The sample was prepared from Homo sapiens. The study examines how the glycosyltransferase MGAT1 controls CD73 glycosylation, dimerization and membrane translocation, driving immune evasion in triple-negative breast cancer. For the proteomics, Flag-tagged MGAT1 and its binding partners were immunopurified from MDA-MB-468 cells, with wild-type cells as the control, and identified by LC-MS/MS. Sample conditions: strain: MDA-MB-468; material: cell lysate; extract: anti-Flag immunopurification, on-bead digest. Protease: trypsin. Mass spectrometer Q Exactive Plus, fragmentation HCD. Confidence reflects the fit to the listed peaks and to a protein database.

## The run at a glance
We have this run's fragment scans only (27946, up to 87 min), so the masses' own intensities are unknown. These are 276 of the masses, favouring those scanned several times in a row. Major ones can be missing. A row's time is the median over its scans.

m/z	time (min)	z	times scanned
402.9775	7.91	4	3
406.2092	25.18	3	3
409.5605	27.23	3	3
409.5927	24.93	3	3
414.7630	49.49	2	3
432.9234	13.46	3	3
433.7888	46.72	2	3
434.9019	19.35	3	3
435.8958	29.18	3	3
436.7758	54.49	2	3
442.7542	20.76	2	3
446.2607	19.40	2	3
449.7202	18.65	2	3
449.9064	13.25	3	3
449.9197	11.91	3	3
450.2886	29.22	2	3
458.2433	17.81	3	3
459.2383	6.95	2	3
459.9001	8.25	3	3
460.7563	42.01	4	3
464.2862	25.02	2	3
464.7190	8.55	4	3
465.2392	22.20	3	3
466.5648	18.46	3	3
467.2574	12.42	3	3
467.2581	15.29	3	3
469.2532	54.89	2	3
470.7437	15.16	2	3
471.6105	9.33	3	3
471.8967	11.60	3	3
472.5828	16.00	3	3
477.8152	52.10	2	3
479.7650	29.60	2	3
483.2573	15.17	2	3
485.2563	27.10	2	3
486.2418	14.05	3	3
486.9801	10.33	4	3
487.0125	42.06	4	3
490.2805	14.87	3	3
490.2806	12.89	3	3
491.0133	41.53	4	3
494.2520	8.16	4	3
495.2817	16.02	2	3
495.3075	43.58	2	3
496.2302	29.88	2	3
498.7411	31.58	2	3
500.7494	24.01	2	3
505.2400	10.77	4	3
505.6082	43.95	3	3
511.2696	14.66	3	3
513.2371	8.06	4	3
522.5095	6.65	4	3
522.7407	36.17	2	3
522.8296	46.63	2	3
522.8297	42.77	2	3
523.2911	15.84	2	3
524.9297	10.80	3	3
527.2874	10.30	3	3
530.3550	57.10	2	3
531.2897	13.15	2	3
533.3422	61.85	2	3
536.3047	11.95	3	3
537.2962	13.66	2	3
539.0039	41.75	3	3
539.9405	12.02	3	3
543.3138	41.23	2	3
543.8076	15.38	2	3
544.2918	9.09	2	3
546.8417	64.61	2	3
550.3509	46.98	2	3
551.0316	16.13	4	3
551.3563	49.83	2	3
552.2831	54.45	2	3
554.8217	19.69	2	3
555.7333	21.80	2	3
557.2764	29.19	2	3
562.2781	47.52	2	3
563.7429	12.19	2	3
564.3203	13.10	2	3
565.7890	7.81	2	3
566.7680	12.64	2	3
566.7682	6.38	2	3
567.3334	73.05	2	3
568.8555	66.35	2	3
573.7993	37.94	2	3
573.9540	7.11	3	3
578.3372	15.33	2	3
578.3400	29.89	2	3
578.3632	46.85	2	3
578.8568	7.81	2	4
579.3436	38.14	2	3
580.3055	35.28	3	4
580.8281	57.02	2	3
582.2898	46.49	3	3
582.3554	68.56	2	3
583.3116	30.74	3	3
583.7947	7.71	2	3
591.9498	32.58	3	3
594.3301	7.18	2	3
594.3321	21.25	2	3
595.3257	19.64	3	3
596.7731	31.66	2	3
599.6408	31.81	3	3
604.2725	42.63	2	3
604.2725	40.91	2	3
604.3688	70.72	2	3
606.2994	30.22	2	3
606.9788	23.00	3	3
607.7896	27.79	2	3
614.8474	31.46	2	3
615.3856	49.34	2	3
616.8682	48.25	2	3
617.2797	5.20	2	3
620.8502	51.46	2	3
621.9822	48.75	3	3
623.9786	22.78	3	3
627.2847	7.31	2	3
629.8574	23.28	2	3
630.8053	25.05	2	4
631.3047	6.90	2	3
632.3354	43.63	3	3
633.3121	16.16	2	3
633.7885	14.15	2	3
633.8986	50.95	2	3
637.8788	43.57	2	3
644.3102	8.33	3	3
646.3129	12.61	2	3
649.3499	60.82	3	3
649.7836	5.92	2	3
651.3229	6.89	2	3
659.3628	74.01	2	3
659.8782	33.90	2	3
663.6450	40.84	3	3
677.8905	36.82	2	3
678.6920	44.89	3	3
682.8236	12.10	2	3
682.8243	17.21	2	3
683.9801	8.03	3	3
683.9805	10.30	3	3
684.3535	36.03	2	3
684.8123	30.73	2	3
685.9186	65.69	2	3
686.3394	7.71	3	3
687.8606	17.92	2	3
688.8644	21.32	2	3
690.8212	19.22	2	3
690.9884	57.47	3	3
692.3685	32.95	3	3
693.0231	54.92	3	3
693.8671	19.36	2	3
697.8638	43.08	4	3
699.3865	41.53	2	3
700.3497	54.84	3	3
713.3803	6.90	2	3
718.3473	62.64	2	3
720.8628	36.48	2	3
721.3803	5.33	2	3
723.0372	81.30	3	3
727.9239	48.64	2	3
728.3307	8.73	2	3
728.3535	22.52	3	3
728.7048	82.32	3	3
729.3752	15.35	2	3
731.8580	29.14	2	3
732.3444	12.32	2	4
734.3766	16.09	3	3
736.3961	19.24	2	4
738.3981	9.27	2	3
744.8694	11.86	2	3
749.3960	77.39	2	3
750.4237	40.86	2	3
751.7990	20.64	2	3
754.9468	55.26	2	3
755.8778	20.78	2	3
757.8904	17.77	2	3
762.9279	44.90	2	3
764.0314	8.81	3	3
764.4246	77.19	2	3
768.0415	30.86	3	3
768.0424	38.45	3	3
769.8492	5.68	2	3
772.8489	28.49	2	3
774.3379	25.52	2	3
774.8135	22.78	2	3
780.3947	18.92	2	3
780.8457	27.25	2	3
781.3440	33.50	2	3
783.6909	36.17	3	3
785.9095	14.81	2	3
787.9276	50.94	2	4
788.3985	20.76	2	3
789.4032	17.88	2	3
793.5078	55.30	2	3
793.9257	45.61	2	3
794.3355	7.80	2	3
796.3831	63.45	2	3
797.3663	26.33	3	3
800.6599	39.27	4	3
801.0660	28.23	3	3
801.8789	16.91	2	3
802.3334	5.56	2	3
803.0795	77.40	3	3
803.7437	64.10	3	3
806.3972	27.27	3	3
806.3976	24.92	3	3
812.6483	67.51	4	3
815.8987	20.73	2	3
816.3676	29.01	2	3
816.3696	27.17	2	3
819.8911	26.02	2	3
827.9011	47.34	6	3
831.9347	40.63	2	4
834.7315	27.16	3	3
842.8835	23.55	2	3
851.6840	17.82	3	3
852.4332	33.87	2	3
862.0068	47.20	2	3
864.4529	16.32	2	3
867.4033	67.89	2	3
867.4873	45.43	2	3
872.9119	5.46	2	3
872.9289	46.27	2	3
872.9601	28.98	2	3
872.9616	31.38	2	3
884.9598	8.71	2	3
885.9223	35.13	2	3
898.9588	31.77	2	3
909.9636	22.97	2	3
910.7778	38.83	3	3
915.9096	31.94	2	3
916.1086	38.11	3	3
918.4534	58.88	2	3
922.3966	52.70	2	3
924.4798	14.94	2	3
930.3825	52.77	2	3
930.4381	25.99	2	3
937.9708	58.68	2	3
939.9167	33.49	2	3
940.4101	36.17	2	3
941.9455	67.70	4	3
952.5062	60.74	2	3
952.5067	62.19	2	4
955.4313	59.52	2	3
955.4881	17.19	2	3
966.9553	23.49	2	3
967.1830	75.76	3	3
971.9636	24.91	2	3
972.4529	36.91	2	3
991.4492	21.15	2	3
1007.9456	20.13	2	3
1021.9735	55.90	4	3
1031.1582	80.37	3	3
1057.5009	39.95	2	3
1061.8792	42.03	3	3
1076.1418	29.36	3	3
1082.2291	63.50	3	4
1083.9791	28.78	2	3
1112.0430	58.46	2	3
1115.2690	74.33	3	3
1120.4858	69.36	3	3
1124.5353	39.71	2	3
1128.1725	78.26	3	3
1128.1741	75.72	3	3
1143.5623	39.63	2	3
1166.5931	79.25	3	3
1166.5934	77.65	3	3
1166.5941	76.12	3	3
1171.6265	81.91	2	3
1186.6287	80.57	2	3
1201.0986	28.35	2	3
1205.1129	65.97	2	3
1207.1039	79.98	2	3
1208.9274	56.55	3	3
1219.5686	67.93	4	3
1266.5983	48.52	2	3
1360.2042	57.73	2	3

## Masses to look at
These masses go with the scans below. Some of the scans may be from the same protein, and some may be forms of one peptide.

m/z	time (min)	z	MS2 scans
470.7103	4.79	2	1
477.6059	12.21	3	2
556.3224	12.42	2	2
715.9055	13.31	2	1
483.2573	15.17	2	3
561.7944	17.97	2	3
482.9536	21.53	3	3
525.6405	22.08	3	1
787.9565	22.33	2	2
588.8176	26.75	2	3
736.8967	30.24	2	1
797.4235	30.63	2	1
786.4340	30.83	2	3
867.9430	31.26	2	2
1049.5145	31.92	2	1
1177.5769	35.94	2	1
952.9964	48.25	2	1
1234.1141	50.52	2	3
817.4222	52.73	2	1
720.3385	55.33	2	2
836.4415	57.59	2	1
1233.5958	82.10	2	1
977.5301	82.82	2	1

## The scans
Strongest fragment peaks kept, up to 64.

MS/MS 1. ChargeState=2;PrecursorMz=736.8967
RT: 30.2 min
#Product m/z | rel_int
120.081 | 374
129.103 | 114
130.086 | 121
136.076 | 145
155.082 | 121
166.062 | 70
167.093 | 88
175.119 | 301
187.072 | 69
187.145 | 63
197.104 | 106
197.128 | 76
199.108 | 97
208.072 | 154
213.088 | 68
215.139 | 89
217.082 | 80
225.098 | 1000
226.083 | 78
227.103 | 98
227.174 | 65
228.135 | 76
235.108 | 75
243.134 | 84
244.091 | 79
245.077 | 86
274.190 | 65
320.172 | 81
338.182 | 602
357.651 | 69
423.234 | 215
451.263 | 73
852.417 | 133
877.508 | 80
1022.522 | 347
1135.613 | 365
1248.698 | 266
Matches:
  SHLLGINVTDFTR, 99%
Annotated peaks:
225.10  b2
338.18  b3
120.08  imm. F
1135.61  y10
1022.52  y9
175.12  y1
1248.70  y11
423.23  y3
852.42  y7
197.10  a2
320.17  b3-H2O
217.08  internal TD
228.14  internal IN
451.26  b4
227.17  internal LL

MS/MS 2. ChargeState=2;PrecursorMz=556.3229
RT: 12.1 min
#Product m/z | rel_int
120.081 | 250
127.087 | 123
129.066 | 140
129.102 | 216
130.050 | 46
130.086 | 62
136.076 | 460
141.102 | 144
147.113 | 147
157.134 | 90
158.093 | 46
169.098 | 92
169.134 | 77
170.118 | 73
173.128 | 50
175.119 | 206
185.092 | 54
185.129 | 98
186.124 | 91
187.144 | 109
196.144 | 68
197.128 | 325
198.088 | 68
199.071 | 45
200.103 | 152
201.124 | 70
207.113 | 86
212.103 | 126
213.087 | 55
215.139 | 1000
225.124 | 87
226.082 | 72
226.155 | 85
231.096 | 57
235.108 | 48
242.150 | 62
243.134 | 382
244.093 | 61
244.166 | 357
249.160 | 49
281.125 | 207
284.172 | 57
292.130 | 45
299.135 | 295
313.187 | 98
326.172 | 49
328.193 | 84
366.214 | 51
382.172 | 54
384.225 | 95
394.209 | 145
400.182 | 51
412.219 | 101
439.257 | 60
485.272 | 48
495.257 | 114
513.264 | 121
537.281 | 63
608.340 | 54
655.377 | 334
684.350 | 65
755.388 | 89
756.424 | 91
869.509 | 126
Matches:
  EILTPNSIPK, 99%
Annotated peaks:
215.14  a2
243.13  b2
244.17  y2
655.38  y6
299.14  internal PNS
129.10  y1-H2O
281.13  internal PNS-H2O
147.11  y1
869.51  y8
412.22  internal PNSI
756.42  y7
755.39  b7
225.12  b2-H2O
226.16  y2-H2O
328.19  y6++
130.09  y1-NH3
439.26  b4-H2O
400.18  internal TPNS

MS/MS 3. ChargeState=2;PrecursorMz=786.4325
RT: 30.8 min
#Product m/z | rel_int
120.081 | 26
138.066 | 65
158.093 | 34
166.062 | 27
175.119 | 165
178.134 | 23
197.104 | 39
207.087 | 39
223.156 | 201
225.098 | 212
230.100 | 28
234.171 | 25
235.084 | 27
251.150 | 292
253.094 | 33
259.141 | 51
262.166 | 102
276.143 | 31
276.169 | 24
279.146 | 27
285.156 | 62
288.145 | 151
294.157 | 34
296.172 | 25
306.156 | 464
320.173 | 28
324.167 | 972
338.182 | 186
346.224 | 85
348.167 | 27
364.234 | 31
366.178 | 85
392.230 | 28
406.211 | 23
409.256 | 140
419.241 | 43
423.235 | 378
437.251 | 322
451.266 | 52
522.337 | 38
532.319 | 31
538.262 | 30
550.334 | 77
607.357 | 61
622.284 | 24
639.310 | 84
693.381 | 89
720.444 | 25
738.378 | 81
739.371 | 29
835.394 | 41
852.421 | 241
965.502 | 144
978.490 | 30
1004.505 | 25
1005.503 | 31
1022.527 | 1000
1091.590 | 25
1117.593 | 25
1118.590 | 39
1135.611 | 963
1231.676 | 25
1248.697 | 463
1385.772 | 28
Against scan 1, this peptide measures about 99.07 Da heavier. The peaks in common include that scan's y1, y3, y7, y9, y10 and y11. Shifted by that mass: scan 1's b2 to 324.17 (b3 here), b3 to 437.25 (b4 here), b4 to 550.33 (b5 here).
Matches:
  VSHLLGINVTDFTR, 99%
Annotated peaks:
1022.53  y9
324.17  b3
1135.61  y10
306.16  b3-H2O
1248.70  y11
423.24  y3
437.25  b4
251.15  internal HL
852.42  y7
225.10  internal SH
223.16  internal HL-CO
338.18  internal SHL
175.12  y1
965.50  y8
409.26  a4
693.38  y12++
639.31  y5
738.38  y6
550.33  b5
285.16  internal GIN
607.36  b6
451.27  internal SHLL
259.14  y2-NH3
419.24  b4-H2O
835.39  y7-NH3
197.10  internal SH-CO
1118.59  y10-NH3
207.09  internal SH-H2O
522.34  a5
158.09  y1-NH3
1005.50  y9-NH3
364.23  internal HLL
532.32  b5-H2O
538.26  y4
320.17  internal SHL-H2O
120.08  imm. F
1231.68  y11-NH3
1117.59  y10-H2O
296.17  a3
720.44  b7
276.17  y2
622.28  y5-NH3
406.21  y3-NH3

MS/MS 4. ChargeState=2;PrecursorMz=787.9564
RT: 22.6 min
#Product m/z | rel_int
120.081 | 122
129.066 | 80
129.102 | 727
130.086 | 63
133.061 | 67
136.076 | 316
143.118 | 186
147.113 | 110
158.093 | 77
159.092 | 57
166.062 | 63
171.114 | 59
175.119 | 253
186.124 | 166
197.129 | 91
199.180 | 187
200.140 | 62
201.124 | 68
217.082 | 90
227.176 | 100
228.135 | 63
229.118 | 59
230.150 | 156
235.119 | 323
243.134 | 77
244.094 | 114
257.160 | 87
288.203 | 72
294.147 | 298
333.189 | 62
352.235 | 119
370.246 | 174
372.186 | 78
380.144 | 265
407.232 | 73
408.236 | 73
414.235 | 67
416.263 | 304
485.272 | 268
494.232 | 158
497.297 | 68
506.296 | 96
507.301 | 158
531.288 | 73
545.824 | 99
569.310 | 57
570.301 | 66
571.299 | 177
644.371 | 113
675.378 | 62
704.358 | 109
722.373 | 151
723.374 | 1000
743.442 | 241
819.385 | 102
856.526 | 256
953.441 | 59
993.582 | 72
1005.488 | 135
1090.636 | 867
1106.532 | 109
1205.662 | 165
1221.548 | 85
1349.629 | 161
Matches:
  AGKLDPHLVLDQLR, 99%
Annotated peaks:
1090.64  y9
416.26  y3
485.27  b5
856.53  y7
175.12  y1
743.44  y6
370.25  b4
1205.66  y10
352.24  b4-H2O
644.37  y5
545.82  y9++
257.16  b3
129.07  b2
158.09  y1-NH3
531.29  y4
288.20  y2
993.58  y8
497.30  y8++
414.24  internal GKLD
675.38  internal PHLVLD
Further peaks fit a co-eluting peptide: ILGADTSVDLEETGR/2 at m/z 788.40, with b2 227.18, y3 333.19, y6 704.36, y7 819.39, y9 1005.49, y10 1106.53

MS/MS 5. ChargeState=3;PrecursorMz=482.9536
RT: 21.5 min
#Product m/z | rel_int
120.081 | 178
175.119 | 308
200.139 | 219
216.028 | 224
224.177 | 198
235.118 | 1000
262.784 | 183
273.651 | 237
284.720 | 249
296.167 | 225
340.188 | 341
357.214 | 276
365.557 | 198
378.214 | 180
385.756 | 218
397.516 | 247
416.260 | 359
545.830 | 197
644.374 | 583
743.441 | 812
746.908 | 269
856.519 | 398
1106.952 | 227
Compared with scan 4, the neutral mass is about 128.06 Da lighter. Recurring here: that scan's y1, y3, y5, y6, y7 and y9++. Shifted by that mass: scan 4's b5 to 357.21 (b3 here).
Matches:
  KLDPHLVLDQLR, 99%
Annotated peaks:
235.12  internal PH
743.44  y6
644.37  y5
856.52  y7
416.26  y3
340.19  b3-NH3
175.12  y1
357.21  b3
296.17  b5++
224.18  b2-H2O
545.83  y9++

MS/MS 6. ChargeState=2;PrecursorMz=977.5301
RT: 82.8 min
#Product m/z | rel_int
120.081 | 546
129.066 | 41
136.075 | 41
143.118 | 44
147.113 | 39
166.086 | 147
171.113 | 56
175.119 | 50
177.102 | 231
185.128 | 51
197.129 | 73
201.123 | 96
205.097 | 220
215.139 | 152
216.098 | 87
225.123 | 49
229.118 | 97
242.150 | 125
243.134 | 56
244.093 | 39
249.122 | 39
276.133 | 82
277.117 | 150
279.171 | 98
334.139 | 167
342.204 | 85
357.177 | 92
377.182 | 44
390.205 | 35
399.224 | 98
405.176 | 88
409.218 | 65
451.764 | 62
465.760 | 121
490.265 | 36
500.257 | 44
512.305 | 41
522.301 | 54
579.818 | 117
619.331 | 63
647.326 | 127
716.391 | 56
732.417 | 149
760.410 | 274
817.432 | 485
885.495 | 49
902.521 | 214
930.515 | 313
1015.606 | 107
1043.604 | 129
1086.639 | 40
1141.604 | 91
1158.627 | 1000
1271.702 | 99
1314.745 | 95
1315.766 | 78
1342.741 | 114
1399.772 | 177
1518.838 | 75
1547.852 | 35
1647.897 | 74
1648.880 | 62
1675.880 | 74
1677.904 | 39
Matches:
  RQGASFIGILDIAGFEIF, 50%
  RQGASFLGILDIAGFEIF, 50%
Leucine and isoleucine cannot be told apart here.
Annotated peaks under the best match:
1158.63  b11
120.08  imm. F
817.43  b8
930.52  b9
760.41  b7
177.10  internal GF-CO
205.10  internal GF
902.52  a9
1399.77  b14
334.14  internal GFE
215.14  internal EI-CO
277.12  internal FE
732.42  a7
166.09  y1
1043.60  b10
647.33  b6
242.15  internal IAG
465.76  b9++
579.82  b11++
1342.74  b13
1015.61  a10
1271.70  b12
399.22  internal GILD
279.17  y2
229.12  internal LD
201.12  internal LD-CO
1314.75  a13
357.18  internal DIAG
1141.60  b11-NH3
405.18  internal AGFE
216.10  internal GAS
342.20  internal ILD
276.13  internal AGF
1675.88  b16
619.33  a6
171.11  internal IG
243.13  internal EI
522.30  b10++
185.13  internal IA
225.12  internal EI-H2O
500.26  b5
143.12  internal IG-CO
129.07  internal GA
249.12  internal FE-CO
390.21  y3-H2O

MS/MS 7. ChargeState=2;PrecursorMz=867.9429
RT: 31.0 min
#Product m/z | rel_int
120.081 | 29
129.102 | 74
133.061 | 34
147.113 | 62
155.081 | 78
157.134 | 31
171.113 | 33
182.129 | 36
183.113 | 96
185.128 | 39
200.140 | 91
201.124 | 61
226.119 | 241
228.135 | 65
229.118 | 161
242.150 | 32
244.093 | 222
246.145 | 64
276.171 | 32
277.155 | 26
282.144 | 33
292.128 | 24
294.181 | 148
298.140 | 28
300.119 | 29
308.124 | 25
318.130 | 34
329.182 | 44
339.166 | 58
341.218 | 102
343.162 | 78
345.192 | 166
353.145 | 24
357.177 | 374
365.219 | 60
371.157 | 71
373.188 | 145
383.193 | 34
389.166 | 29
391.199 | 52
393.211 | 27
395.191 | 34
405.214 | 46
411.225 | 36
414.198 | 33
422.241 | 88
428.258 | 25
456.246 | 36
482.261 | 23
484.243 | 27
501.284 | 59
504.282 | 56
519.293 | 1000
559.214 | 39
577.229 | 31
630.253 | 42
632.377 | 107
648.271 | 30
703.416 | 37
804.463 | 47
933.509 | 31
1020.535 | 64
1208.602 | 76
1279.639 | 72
Matches:
  LDQVAGMSETALPGAFK, 99%
Annotated peaks:
519.29  y5
357.18  b3
226.12  internal PGA
244.09  internal DQ
229.12  b2
294.18  y2
373.19  internal PGAF
632.38  y6
200.14  internal QV-CO
422.24  y4
155.08  internal PG
343.16  internal DQV
1208.60  y12
129.10  y1-H2O
1279.64  y13
228.14  internal QV
1020.54  y10
147.11  y1
201.12  a2
365.22  y3
339.17  b3-H2O
804.46  y8
405.21  y4-NH3
329.18  a3
185.13  internal AL
703.42  y7
456.25  b4
318.13  internal SET
171.11  internal VA
414.20  internal DQVA
276.17  y2-H2O
933.51  y9
157.13  internal AL-CO
300.12  internal SET-H2O
120.08  imm. F
389.17  internal SETA
277.16  y2-NH3

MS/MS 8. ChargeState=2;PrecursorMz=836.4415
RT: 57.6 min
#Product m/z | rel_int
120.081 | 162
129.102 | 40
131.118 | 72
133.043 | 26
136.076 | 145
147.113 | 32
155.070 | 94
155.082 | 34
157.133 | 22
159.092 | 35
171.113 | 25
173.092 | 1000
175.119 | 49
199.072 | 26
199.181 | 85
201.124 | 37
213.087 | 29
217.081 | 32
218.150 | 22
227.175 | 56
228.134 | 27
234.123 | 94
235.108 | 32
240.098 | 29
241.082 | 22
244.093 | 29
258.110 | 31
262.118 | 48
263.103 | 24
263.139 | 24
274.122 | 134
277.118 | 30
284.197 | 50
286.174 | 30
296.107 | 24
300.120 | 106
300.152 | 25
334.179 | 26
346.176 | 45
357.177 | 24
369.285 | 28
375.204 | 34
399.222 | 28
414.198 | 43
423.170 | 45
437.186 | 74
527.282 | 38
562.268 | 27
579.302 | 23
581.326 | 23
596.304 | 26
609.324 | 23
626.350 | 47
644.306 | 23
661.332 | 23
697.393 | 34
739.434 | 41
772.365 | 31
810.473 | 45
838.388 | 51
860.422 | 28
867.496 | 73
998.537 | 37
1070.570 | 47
Matches:
  IIGLDQVAGMSETALPG, 99%
Annotated peaks:
173.09  y2
199.18  a2
867.50  b9
227.18  b2
284.20  b3
810.47  b8
414.20  internal GLDQ
739.43  b7
998.54  b10
155.08  y2-H2O
286.17  y3
399.22  internal IGLD
228.13  internal VAG
357.18  internal LDQ

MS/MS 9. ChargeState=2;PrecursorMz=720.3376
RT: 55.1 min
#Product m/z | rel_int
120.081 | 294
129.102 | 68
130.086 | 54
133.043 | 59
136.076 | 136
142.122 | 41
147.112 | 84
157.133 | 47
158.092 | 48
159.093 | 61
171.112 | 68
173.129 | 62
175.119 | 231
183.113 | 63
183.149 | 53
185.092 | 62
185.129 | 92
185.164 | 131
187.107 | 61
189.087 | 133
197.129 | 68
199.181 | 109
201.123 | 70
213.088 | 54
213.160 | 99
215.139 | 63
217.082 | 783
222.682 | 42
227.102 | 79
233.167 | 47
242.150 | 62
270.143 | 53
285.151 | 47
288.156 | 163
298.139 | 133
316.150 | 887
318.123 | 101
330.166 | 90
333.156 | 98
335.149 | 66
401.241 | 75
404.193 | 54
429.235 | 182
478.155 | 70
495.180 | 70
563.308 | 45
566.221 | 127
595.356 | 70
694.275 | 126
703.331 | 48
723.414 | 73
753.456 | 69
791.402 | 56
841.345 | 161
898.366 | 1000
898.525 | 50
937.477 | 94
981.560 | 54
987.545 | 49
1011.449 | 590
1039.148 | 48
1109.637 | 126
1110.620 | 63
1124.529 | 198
Matches:
  TDVIIGFQAC[+57.0215]C[+57.0215]R, 90%
Annotated peaks:
898.37  y7
316.15  b3
217.08  b2
1011.45  y8
120.08  imm. F
175.12  y1
1124.53  y9
429.24  b4
288.16  a3
841.35  y6
189.09  a2
298.14  b3-H2O
185.16  internal VI-CO
566.22  y4
694.28  y5
318.12  y2-NH3
213.16  internal VI
333.16  internal GFQ
401.24  a4
495.18  y3
478.16  y3-NH3
171.11  internal IG
335.15  y2
133.04  imm. C(cam)
404.19  internal GFQA
158.09  y1-NH3

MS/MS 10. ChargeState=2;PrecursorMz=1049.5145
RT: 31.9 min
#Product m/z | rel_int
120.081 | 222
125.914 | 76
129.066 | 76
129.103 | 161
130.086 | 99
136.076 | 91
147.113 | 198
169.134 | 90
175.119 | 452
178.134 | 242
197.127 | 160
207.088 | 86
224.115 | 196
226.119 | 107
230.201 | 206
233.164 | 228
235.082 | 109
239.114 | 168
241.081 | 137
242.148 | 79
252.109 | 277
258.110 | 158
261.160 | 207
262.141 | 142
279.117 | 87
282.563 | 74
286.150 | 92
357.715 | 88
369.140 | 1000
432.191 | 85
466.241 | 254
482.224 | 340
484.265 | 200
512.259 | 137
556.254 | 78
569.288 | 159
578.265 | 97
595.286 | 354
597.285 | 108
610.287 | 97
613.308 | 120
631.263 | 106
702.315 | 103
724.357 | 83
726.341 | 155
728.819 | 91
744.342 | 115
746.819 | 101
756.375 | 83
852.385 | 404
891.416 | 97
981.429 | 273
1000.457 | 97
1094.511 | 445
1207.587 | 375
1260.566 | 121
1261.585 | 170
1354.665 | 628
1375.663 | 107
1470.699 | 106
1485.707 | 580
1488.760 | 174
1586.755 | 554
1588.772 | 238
Matches:
  LFNHTMFILEQEEYQR, 99%
Annotated peaks:
1354.67  y10
1485.71  y11
1586.76  y12
175.12  y1
1094.51  y8
852.39  y6
1207.59  y9
595.29  y4
252.11  internal NH
981.43  y7
466.24  y3
233.16  a2
120.08  imm. F
261.16  b2
484.27  a4
224.12  internal NH-CO
239.11  internal HT
258.11  internal EQ
726.34  b6-H2O
512.26  b4
613.31  b5
744.34  b6
578.27  y4-NH3
891.42  b7
286.15  y2-NH3
136.08  imm. Y
279.12  internal MF

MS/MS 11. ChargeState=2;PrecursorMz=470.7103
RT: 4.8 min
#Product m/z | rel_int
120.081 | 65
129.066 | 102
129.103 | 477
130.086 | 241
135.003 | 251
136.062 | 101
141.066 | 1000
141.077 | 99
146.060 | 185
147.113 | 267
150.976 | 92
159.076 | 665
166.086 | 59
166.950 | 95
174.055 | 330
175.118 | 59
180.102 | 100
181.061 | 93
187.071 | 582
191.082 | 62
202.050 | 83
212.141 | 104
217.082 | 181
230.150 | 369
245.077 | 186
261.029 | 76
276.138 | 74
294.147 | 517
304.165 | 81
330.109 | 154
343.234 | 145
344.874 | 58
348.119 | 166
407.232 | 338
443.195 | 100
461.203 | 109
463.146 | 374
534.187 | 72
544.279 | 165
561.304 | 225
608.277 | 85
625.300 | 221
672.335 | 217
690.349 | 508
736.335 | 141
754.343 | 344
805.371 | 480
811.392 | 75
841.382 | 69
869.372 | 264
Matches:
  ADEW[+31.9898]LM[+15.9949]K, 90%
Annotated peaks:
159.08  a2
187.07  b2
294.15  y2
690.35  y5-CH4SO
805.37  y6-CH4SO
129.10  y1-H2O
463.15  internal DEW[+31.9898]
230.15  y2-CH4SO
754.34  y5
407.23  y3
147.11  y1
869.37  y6
130.09  y1-NH3
561.30  y4-CH4SO
625.30  y4
343.23  y3-CH4SO
736.34  y5-H2O
461.20  internal EW[+31.9898]L
443.20  internal EW[+31.9898]L-H2O
608.28  y4-NH3
276.14  y2-H2O
534.19  b4

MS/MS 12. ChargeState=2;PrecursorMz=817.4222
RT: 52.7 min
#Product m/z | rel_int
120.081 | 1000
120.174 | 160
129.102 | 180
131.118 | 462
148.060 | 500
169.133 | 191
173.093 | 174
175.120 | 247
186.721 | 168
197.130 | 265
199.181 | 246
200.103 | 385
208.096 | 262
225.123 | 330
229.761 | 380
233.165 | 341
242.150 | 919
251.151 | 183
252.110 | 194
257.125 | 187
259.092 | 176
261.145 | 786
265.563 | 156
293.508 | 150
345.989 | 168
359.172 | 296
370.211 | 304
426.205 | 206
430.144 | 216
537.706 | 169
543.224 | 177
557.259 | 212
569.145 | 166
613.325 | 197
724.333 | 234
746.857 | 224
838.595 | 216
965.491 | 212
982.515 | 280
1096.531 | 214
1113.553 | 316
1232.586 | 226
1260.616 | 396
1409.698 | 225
Matches:
  LQQLFNHTMFILE, 99%
Annotated peaks:
120.08  imm. F
242.15  b2
261.15  y2
148.06  y1
1260.62  b10
225.12  b2-NH3
1113.55  b9
370.21  b3
982.52  b8
1096.53  b9-NH3
965.49  b8-NH3
613.33  b5-NH3
252.11  internal NH
257.13  internal QQ

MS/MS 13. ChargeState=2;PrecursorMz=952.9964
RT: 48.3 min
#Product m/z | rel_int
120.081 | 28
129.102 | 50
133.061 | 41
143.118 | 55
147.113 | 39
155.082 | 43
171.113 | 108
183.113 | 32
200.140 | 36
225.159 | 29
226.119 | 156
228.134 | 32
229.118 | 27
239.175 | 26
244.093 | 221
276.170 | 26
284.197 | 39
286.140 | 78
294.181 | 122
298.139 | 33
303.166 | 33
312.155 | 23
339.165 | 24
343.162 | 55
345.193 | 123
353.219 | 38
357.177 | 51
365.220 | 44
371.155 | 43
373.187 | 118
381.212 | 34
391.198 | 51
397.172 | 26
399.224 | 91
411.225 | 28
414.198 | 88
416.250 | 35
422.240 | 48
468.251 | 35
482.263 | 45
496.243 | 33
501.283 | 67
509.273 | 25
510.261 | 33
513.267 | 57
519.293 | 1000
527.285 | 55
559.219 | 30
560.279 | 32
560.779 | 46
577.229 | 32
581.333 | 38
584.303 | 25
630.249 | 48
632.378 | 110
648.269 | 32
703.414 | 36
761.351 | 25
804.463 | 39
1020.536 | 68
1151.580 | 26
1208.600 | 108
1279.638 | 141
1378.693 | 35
Compared with scan 7, the neutral mass is about 170.11 Da heavier. The peaks in common include that scan's y4, y5, y6, y7, y8, y10, y12 and y13. Moved by the same mass: that scan's b2 to 399.22 (b4 here), b3 to 527.29 (b5 here).
Matches:
  IGLDQVAGMSETALPGAFK, 99%
Annotated peaks:
519.29  y5
244.09  internal DQ
226.12  internal PGA
1279.64  y13
294.18  y2
373.19  internal PGAF
632.38  y6
171.11  b2
1208.60  y12
399.22  b4
414.20  internal GLDQ
286.14  internal GLD
1020.54  y10
343.16  internal DQV
527.29  b5
143.12  a2
357.18  internal LDQ
129.10  y1-H2O
422.24  y4
365.22  y3
155.08  internal PG
284.20  b3
147.11  y1
804.46  y8
703.41  y7
200.14  internal QV-CO
1378.69  y14
381.21  b4-H2O
510.26  b5-NH3
228.13  internal QV
120.08  imm. F
229.12  internal LD
1151.58  y11
276.17  y2-H2O
509.27  b5-H2O

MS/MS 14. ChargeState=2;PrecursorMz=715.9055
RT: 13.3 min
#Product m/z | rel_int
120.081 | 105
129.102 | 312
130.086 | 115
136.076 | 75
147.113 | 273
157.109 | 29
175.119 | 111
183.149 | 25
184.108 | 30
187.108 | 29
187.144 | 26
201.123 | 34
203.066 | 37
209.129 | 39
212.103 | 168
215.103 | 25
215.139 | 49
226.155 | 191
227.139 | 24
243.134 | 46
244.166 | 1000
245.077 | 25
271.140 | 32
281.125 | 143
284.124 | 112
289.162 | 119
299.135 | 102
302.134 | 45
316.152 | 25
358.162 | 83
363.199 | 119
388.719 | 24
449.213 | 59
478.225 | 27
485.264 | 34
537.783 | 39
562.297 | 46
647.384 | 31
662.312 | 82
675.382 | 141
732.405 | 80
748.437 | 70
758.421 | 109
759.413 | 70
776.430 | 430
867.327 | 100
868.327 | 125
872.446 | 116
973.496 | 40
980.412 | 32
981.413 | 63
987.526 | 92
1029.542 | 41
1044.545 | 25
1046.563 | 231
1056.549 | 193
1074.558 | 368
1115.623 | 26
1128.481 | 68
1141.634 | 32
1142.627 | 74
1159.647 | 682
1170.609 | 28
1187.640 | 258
Against scan 2, this peptide measures about 319.17 Da heavier. Recurring here: scan 2's y1 and y2. Shifted by that mass: scan 2's b2 to 562.30 (b4 here), b7 to 1074.56 (b9 here).
Matches:
  RYEILTPNSIPK, 99%
Annotated peaks:
244.17  y2
1159.65  a10
776.43  b6
1074.56  b9
129.10  y1-H2O
147.11  y1
1187.64  b10
1046.56  a9
1056.55  b9-H2O
226.16  y2-H2O
212.10  internal PN
281.13  internal PNS-H2O
675.38  b5
130.09  y1-NH3
758.42  b6-H2O
299.14  internal PNS
987.53  b8
136.08  imm. Y
748.44  a6
449.21  b3
215.14  internal LT
243.13  internal EI
562.30  b4
537.78  b9++
201.12  internal SI
485.26  b8-H2O++
647.38  a5
184.11  internal PN-CO
1170.61  b10-NH3
187.14  internal LT-CO
227.14  y2-NH3
388.72  b6++

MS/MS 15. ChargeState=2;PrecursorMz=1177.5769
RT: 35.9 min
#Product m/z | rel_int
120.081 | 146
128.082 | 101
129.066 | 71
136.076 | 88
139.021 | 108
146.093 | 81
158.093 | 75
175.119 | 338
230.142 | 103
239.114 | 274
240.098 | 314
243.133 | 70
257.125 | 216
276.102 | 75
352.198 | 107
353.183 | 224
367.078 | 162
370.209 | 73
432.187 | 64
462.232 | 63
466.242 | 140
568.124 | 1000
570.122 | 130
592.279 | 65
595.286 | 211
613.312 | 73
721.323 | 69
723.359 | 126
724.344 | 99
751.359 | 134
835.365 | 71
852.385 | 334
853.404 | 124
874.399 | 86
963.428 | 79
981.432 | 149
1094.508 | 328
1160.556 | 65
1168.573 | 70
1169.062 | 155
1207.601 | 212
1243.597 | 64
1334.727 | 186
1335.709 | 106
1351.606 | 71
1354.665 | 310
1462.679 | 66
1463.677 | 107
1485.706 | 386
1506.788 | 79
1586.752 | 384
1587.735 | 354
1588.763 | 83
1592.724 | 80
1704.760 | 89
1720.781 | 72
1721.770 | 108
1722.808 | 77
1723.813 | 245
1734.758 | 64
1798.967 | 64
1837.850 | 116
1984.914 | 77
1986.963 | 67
Compared with scan 10, the neutral mass is about 256.12 Da heavier. Shared peaks include scan 10's y4, y6, y7, y8, y9, y10, y11 and y12.
Matches:
  QQLFNHTMFILEQEEYQR, 90%
Annotated peaks:
1485.71  y11
1586.75  y12
175.12  y1
852.39  y6
1094.51  y8
240.10  b2-NH3
1354.67  y10
239.11  b2-H2O
1723.81  y13
353.18  b3-NH3
257.13  b2
1207.60  y9
595.29  y4
1169.06  precursor-NH3++
981.43  y7
120.08  imm. F
466.24  y3
751.36  b6-NH3
853.40  y13-H2O++
1837.85  y14
352.20  b3-H2O
136.08  imm. Y
1984.91  y15
158.09  y1-NH3
370.21  b3
613.31  b5-H2O
835.37  y6-NH3
243.13  internal LE
1243.60  b10-NH3

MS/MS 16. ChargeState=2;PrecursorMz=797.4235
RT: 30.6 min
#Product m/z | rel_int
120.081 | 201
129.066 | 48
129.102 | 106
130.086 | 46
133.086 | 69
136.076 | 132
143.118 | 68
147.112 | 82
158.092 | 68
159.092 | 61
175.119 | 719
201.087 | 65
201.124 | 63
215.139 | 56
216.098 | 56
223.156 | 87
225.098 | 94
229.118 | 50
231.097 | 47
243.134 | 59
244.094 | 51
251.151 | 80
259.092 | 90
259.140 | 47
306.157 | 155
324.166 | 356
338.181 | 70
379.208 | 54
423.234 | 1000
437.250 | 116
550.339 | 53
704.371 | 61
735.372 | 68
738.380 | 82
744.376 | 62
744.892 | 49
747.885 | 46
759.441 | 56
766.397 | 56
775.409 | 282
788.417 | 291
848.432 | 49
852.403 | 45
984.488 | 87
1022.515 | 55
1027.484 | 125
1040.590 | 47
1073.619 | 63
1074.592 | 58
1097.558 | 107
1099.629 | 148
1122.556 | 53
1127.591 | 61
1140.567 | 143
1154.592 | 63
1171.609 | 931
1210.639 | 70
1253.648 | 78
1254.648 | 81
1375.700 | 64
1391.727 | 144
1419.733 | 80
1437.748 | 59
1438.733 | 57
Relative to scan 3, the neutral mass is about 21.98 Da heavier. Recurring here: that scan's b3, b4, b5, y1 and y3. Moved by the same mass, divided by the ion's charge: scan 3's y12++ to 704.37.
Matches:
  VSHLLGINVTDFTR and a sodium ion in place of a proton (+21.982 Da), position not fixed by the fragments, 90%
Annotated peaks:
423.23  y3
1171.61  b11
175.12  y1
324.17  b3
788.42  precursor-H2O++
120.08  imm. F
306.16  b3-H2O
1391.73  a13
1140.57  y10-NH3
1027.48  y9-NH3
437.25  b4
225.10  internal SH
223.16  internal HL-CO
1254.65  y11-NH3 isotope
1419.73  b13
251.15  internal HL
1253.65  y11-NH3
338.18  internal SHL
158.09  y1-NH3
201.12  internal VT
704.37  y12++
550.34  b5
259.14  y2-NH3
747.89  y13++

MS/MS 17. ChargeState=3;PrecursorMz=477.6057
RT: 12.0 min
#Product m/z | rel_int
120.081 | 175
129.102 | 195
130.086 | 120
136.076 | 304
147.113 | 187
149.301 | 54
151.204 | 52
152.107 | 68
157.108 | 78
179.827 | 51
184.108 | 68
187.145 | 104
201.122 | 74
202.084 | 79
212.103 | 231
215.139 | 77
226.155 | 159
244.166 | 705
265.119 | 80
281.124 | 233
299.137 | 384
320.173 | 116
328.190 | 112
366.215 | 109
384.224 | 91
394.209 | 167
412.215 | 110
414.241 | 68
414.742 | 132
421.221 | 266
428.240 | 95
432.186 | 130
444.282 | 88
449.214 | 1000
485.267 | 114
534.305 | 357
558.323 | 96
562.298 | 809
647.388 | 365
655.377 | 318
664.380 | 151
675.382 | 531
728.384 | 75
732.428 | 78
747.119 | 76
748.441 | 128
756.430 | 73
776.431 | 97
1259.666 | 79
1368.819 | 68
The same neutral mass as scan 14, at another charge. Recurring here: that scan's b3, b4, b5, b6, y1 and y2.
Matches:
  RYEILTPNSIPK, 99%
Annotated peaks:
449.21  b3
562.30  b4
244.17  y2
675.38  b5
299.14  internal PNS
647.39  a5
534.31  a4
655.38  y6
136.08  imm. Y
421.22  a3
281.12  internal PNS-H2O
212.10  internal PN
129.10  y1-H2O
147.11  y1
226.16  y2-H2O
432.19  b3-NH3
130.09  y1-NH3
320.17  b2
328.19  y6++
187.15  internal LT-CO
776.43  b6
558.32  y5
428.24  b7-H2O++
444.28  y4
202.08  internal NS
215.14  internal LT
201.12  internal SI
756.43  y7
184.11  internal PN-CO

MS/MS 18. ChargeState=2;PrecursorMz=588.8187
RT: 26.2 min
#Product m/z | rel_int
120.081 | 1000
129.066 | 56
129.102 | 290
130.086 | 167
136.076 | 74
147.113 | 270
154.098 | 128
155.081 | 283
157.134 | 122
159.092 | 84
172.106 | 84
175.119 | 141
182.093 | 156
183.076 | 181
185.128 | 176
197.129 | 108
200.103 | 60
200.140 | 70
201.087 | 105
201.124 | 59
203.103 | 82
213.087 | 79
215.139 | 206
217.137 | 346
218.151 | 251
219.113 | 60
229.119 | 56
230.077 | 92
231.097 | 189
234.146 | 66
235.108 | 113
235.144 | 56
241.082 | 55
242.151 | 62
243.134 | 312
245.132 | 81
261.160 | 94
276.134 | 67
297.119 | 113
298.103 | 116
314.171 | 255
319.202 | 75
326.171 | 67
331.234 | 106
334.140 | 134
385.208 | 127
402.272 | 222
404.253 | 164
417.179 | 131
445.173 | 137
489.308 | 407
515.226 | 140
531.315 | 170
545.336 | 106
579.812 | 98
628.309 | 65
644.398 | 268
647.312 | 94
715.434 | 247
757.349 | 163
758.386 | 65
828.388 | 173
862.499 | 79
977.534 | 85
Matches:
  QADFALEALAK, 50%
  QADFAIEALAK, 50%
Leucine and isoleucine cannot be told apart here.
Annotated peaks under the best match:
120.08  imm. F
243.13  internal LE
129.10  y1-H2O
147.11  y1
644.40  y6
314.17  internal ALE
218.15  y2
715.43  y7
402.27  y4
215.14  internal LE-CO
183.08  b2-NH3
185.13  internal AL
828.39  b8-H2O
531.32  y5
130.09  y1-NH3
757.35  b7-H2O
182.09  b2-H2O
515.23  b5-H2O
445.17  b4-NH3
334.14  internal ADF
385.21  internal ALEA
157.13  internal AL-CO
298.10  b3-NH3
297.12  b3-H2O
331.23  y3
201.09  internal EA
579.81  precursor-H2O++
977.53  y9
172.11  a2
862.50  y8
200.14  y2-H2O
628.31  b6-H2O
219.11  internal FA
200.10  b2
201.12  y2-NH3

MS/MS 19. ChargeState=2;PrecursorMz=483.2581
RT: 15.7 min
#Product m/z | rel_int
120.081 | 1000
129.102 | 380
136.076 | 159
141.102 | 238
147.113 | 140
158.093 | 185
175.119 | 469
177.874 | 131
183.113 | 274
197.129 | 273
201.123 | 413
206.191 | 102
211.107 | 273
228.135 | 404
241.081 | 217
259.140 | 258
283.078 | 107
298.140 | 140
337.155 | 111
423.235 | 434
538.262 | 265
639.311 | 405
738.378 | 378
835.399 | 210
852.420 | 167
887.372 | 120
Against scan 1, the neutral mass is about 507.28 Da lighter. The peaks in common include that scan's y1, y3 and y7.
Matches:
  INVTDFTR, 99%
Annotated peaks:
120.08  imm. F
175.12  y1
423.24  y3
201.12  internal VT
639.31  y5
228.14  b2
738.38  y6
183.11  internal VT-H2O
211.11  b2-NH3
538.26  y4
259.14  y2-NH3
835.40  y7-NH3
158.09  y1-NH3
852.42  y7

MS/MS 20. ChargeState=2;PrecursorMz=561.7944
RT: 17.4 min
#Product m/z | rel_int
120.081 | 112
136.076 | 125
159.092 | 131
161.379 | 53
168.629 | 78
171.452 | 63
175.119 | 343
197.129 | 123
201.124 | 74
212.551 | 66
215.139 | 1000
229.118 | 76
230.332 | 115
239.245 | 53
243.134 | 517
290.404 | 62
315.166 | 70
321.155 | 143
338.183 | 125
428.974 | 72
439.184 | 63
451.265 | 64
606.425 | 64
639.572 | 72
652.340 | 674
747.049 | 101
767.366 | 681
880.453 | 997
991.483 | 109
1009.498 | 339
Matches:
  LELDSNLYR, 99%
Annotated peaks:
215.14  a2
880.45  y7
767.37  y6
652.34  y5
243.13  b2
175.12  y1
1009.50  y8
321.16  y2-NH3
136.08  imm. Y
338.18  y2
991.48  y8-H2O
229.12  internal LD
201.12  internal LD-CO
315.17  internal SNL
451.27  y3

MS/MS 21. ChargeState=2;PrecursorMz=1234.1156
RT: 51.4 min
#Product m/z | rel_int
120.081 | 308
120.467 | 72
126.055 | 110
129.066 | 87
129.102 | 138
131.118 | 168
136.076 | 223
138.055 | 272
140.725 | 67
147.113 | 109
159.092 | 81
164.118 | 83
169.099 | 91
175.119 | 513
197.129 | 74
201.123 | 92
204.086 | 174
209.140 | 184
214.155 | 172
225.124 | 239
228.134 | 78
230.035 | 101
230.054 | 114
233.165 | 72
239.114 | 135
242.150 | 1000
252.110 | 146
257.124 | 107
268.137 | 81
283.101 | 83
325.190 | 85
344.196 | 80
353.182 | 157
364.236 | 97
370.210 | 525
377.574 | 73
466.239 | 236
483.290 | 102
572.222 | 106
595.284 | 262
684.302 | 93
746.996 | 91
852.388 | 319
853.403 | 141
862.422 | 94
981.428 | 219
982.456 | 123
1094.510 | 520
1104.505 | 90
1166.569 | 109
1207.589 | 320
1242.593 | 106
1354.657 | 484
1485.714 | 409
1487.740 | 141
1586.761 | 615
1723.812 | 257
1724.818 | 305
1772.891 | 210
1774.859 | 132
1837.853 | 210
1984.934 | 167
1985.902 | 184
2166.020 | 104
Against scan 15, this peptide measures about 113.08 Da heavier. Recurring here: scan 15's y8, y9, y10, y11, y12, y13, y14 and y15. Shifted by that mass: scan 15's b2 to 370.21 (b3 here), b3 to 483.29 (b4 here).
Matches:
  LQQLFNHTMFILEQEEYQR, 99%
Annotated peaks:
242.15  b2
1586.76  y12
370.21  b3
1094.51  y8
175.12  y1
1354.66  y10
1485.71  y11
1207.59  y9
852.39  y6
120.08  imm. F
1724.82  y13 isotope
595.28  y4
1723.81  y13
225.12  b2-NH3
466.24  y3
136.08  imm. Y
981.43  y7
1837.85  y14
214.16  a2
1984.93  y15
353.18  b3-NH3
252.11  internal NH
853.40  y13-H2O++
239.11  internal HT
257.12  internal QQ
1242.59  b10-H2O
483.29  b4
862.42  y13++

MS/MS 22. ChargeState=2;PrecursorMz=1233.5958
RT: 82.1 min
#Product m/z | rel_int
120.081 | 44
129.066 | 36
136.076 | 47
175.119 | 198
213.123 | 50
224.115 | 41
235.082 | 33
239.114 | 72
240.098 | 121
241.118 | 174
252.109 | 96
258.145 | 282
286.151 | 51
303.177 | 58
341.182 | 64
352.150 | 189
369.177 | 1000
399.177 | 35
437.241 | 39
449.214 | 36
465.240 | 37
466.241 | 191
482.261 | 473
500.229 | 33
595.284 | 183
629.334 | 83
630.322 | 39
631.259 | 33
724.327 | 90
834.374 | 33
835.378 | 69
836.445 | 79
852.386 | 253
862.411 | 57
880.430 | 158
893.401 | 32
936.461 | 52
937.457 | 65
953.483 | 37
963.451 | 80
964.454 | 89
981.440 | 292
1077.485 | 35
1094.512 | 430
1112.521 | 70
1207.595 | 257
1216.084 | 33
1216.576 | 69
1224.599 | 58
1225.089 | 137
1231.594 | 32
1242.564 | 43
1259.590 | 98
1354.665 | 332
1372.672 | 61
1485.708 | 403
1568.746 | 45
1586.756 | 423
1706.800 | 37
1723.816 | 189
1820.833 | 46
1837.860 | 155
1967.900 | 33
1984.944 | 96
Relative to scan 21, the neutral mass is about 1.04 Da lighter. Shared peaks include that scan's y3, y4, y6, y8, y9, y10, y11 and y12.
Matches:
  LQQ[-17.0265]LFNH[+15.9949]TMFILEQEEYQR, 75%
Annotated peaks:
1094.51  y8
1586.76  y12
1485.71  y11
1354.67  y10
1207.60  y9
852.39  y6
175.12  y1
466.24  y3
595.28  y4
880.43  b7
1225.09  precursor-NH3++
240.10  internal QQ[-17.0265]
1259.59  b10
724.33  y5
964.45  b8-NH3
1112.52  b9
1372.67  b11
1224.60  precursor-H2O++
303.18  y2
936.46  b15++
286.15  y2-NH3
136.08  imm. Y
1568.75  y12-H2O
120.08  imm. F
1242.56  b10-NH3
449.21  y3-NH3
1077.49  y8-NH3
834.37  y6-H2O
1231.59  a10

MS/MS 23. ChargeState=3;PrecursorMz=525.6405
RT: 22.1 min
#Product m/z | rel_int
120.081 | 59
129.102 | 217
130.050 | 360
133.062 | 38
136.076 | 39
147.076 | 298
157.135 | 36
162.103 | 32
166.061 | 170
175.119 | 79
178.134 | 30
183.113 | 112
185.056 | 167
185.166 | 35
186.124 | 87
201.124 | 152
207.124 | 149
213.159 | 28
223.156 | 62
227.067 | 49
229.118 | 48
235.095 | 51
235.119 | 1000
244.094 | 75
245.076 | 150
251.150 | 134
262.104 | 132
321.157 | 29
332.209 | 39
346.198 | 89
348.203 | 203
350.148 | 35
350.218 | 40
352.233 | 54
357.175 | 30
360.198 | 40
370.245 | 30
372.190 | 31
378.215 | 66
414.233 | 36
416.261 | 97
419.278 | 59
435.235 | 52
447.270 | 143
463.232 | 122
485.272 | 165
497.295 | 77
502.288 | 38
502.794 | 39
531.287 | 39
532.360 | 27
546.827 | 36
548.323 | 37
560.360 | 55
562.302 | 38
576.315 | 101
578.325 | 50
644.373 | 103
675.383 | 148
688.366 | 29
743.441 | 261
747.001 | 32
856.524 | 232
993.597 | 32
The same neutral mass as scan 4, in a different charge state. The peaks in common include scan 4's b5, y1, y3, y4, y5, y6, y7 and y8++.
Matches:
  AGKLDPHLVLDQLR, 99%
Annotated peaks:
743.44  y6
856.52  y7
485.27  b5
644.37  y5
416.26  y3
175.12  y1
497.30  y8++
120.08  b3-H2O++
352.23  b4-H2O
360.20  b7++
531.29  y4
370.25  b4

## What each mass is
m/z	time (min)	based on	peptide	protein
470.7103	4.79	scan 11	ADEW[+31.9898]LM[+15.9949]K	MYH9 (or a close relative)
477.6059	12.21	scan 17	RYEILTPNSIPK	MYH9
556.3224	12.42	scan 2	EILTPNSIPK	MYH9
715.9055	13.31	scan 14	RYEILTPNSIPK	MYH9
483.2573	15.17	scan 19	INVTDFTR	MYH9 (or a close relative)
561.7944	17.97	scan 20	LELDSNLYR	MYH9
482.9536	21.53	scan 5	KLDPHLVLDQLR	MYH9 (or a close relative)
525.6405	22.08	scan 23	AGKLDPHLVLDQLR	MYH9 (or a close relative)
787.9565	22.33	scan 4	AGKLDPHLVLDQLR	MYH9 (or a close relative)
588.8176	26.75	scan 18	QADFALEALAK (I or L uncertain)	MYH9 (or a close relative)
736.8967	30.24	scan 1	SHLLGINVTDFTR	MYH9
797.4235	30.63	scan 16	VSHLLGINVTDFTR, carrying a sodium ion in place of a proton (+21.982 Da) at an undetermined site	MYH9
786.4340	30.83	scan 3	VSHLLGINVTDFTR	MYH9
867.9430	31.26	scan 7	LDQVAGMSETALPGAFK	MYH9
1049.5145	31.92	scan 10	LFNHTMFILEQEEYQR	MYH9 (or a close relative)
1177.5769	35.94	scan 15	QQLFNHTMFILEQEEYQR	MYH9 (or a close relative)
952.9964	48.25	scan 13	IGLDQVAGMSETALPGAFK	MYH9
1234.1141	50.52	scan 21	LQQLFNHTMFILEQEEYQR	MYH9 (or a close relative)
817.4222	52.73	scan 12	LQQLFNHTMFILE	MYH9 (or a close relative)
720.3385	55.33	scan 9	TDVIIGFQAC[+57.0215]C[+57.0215]R	MYH9
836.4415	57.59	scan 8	IIGLDQVAGMSETALPG	MYH9
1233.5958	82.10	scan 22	LQQ[-17.0265]LFNH[+15.9949]TMFILEQEEYQR (uncertain)	MYH9 (or a close relative), if the peptide is right
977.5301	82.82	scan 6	RQGASFIGILDIAGFEIF (I or L uncertain)	MYH9 (or a close relative)

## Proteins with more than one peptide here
- Scans 1, 2, 3, 4, 5, 6, 7, 8, 9, 10, 11, 12, 13, 14, 15, 16, 17, 18, 19, 20, 21 and 23: 19 peptides of Myosin-9 (MYH9, P35579). These scans cover residues 374-387, 409-419, 442-459, 476-494, 581-587, 618-637, 680-693, 720-731, 747-755 and 780-791 of its 1960 residues. 10 of the peptides could also come from a close relative. Scan 22 may belong here too.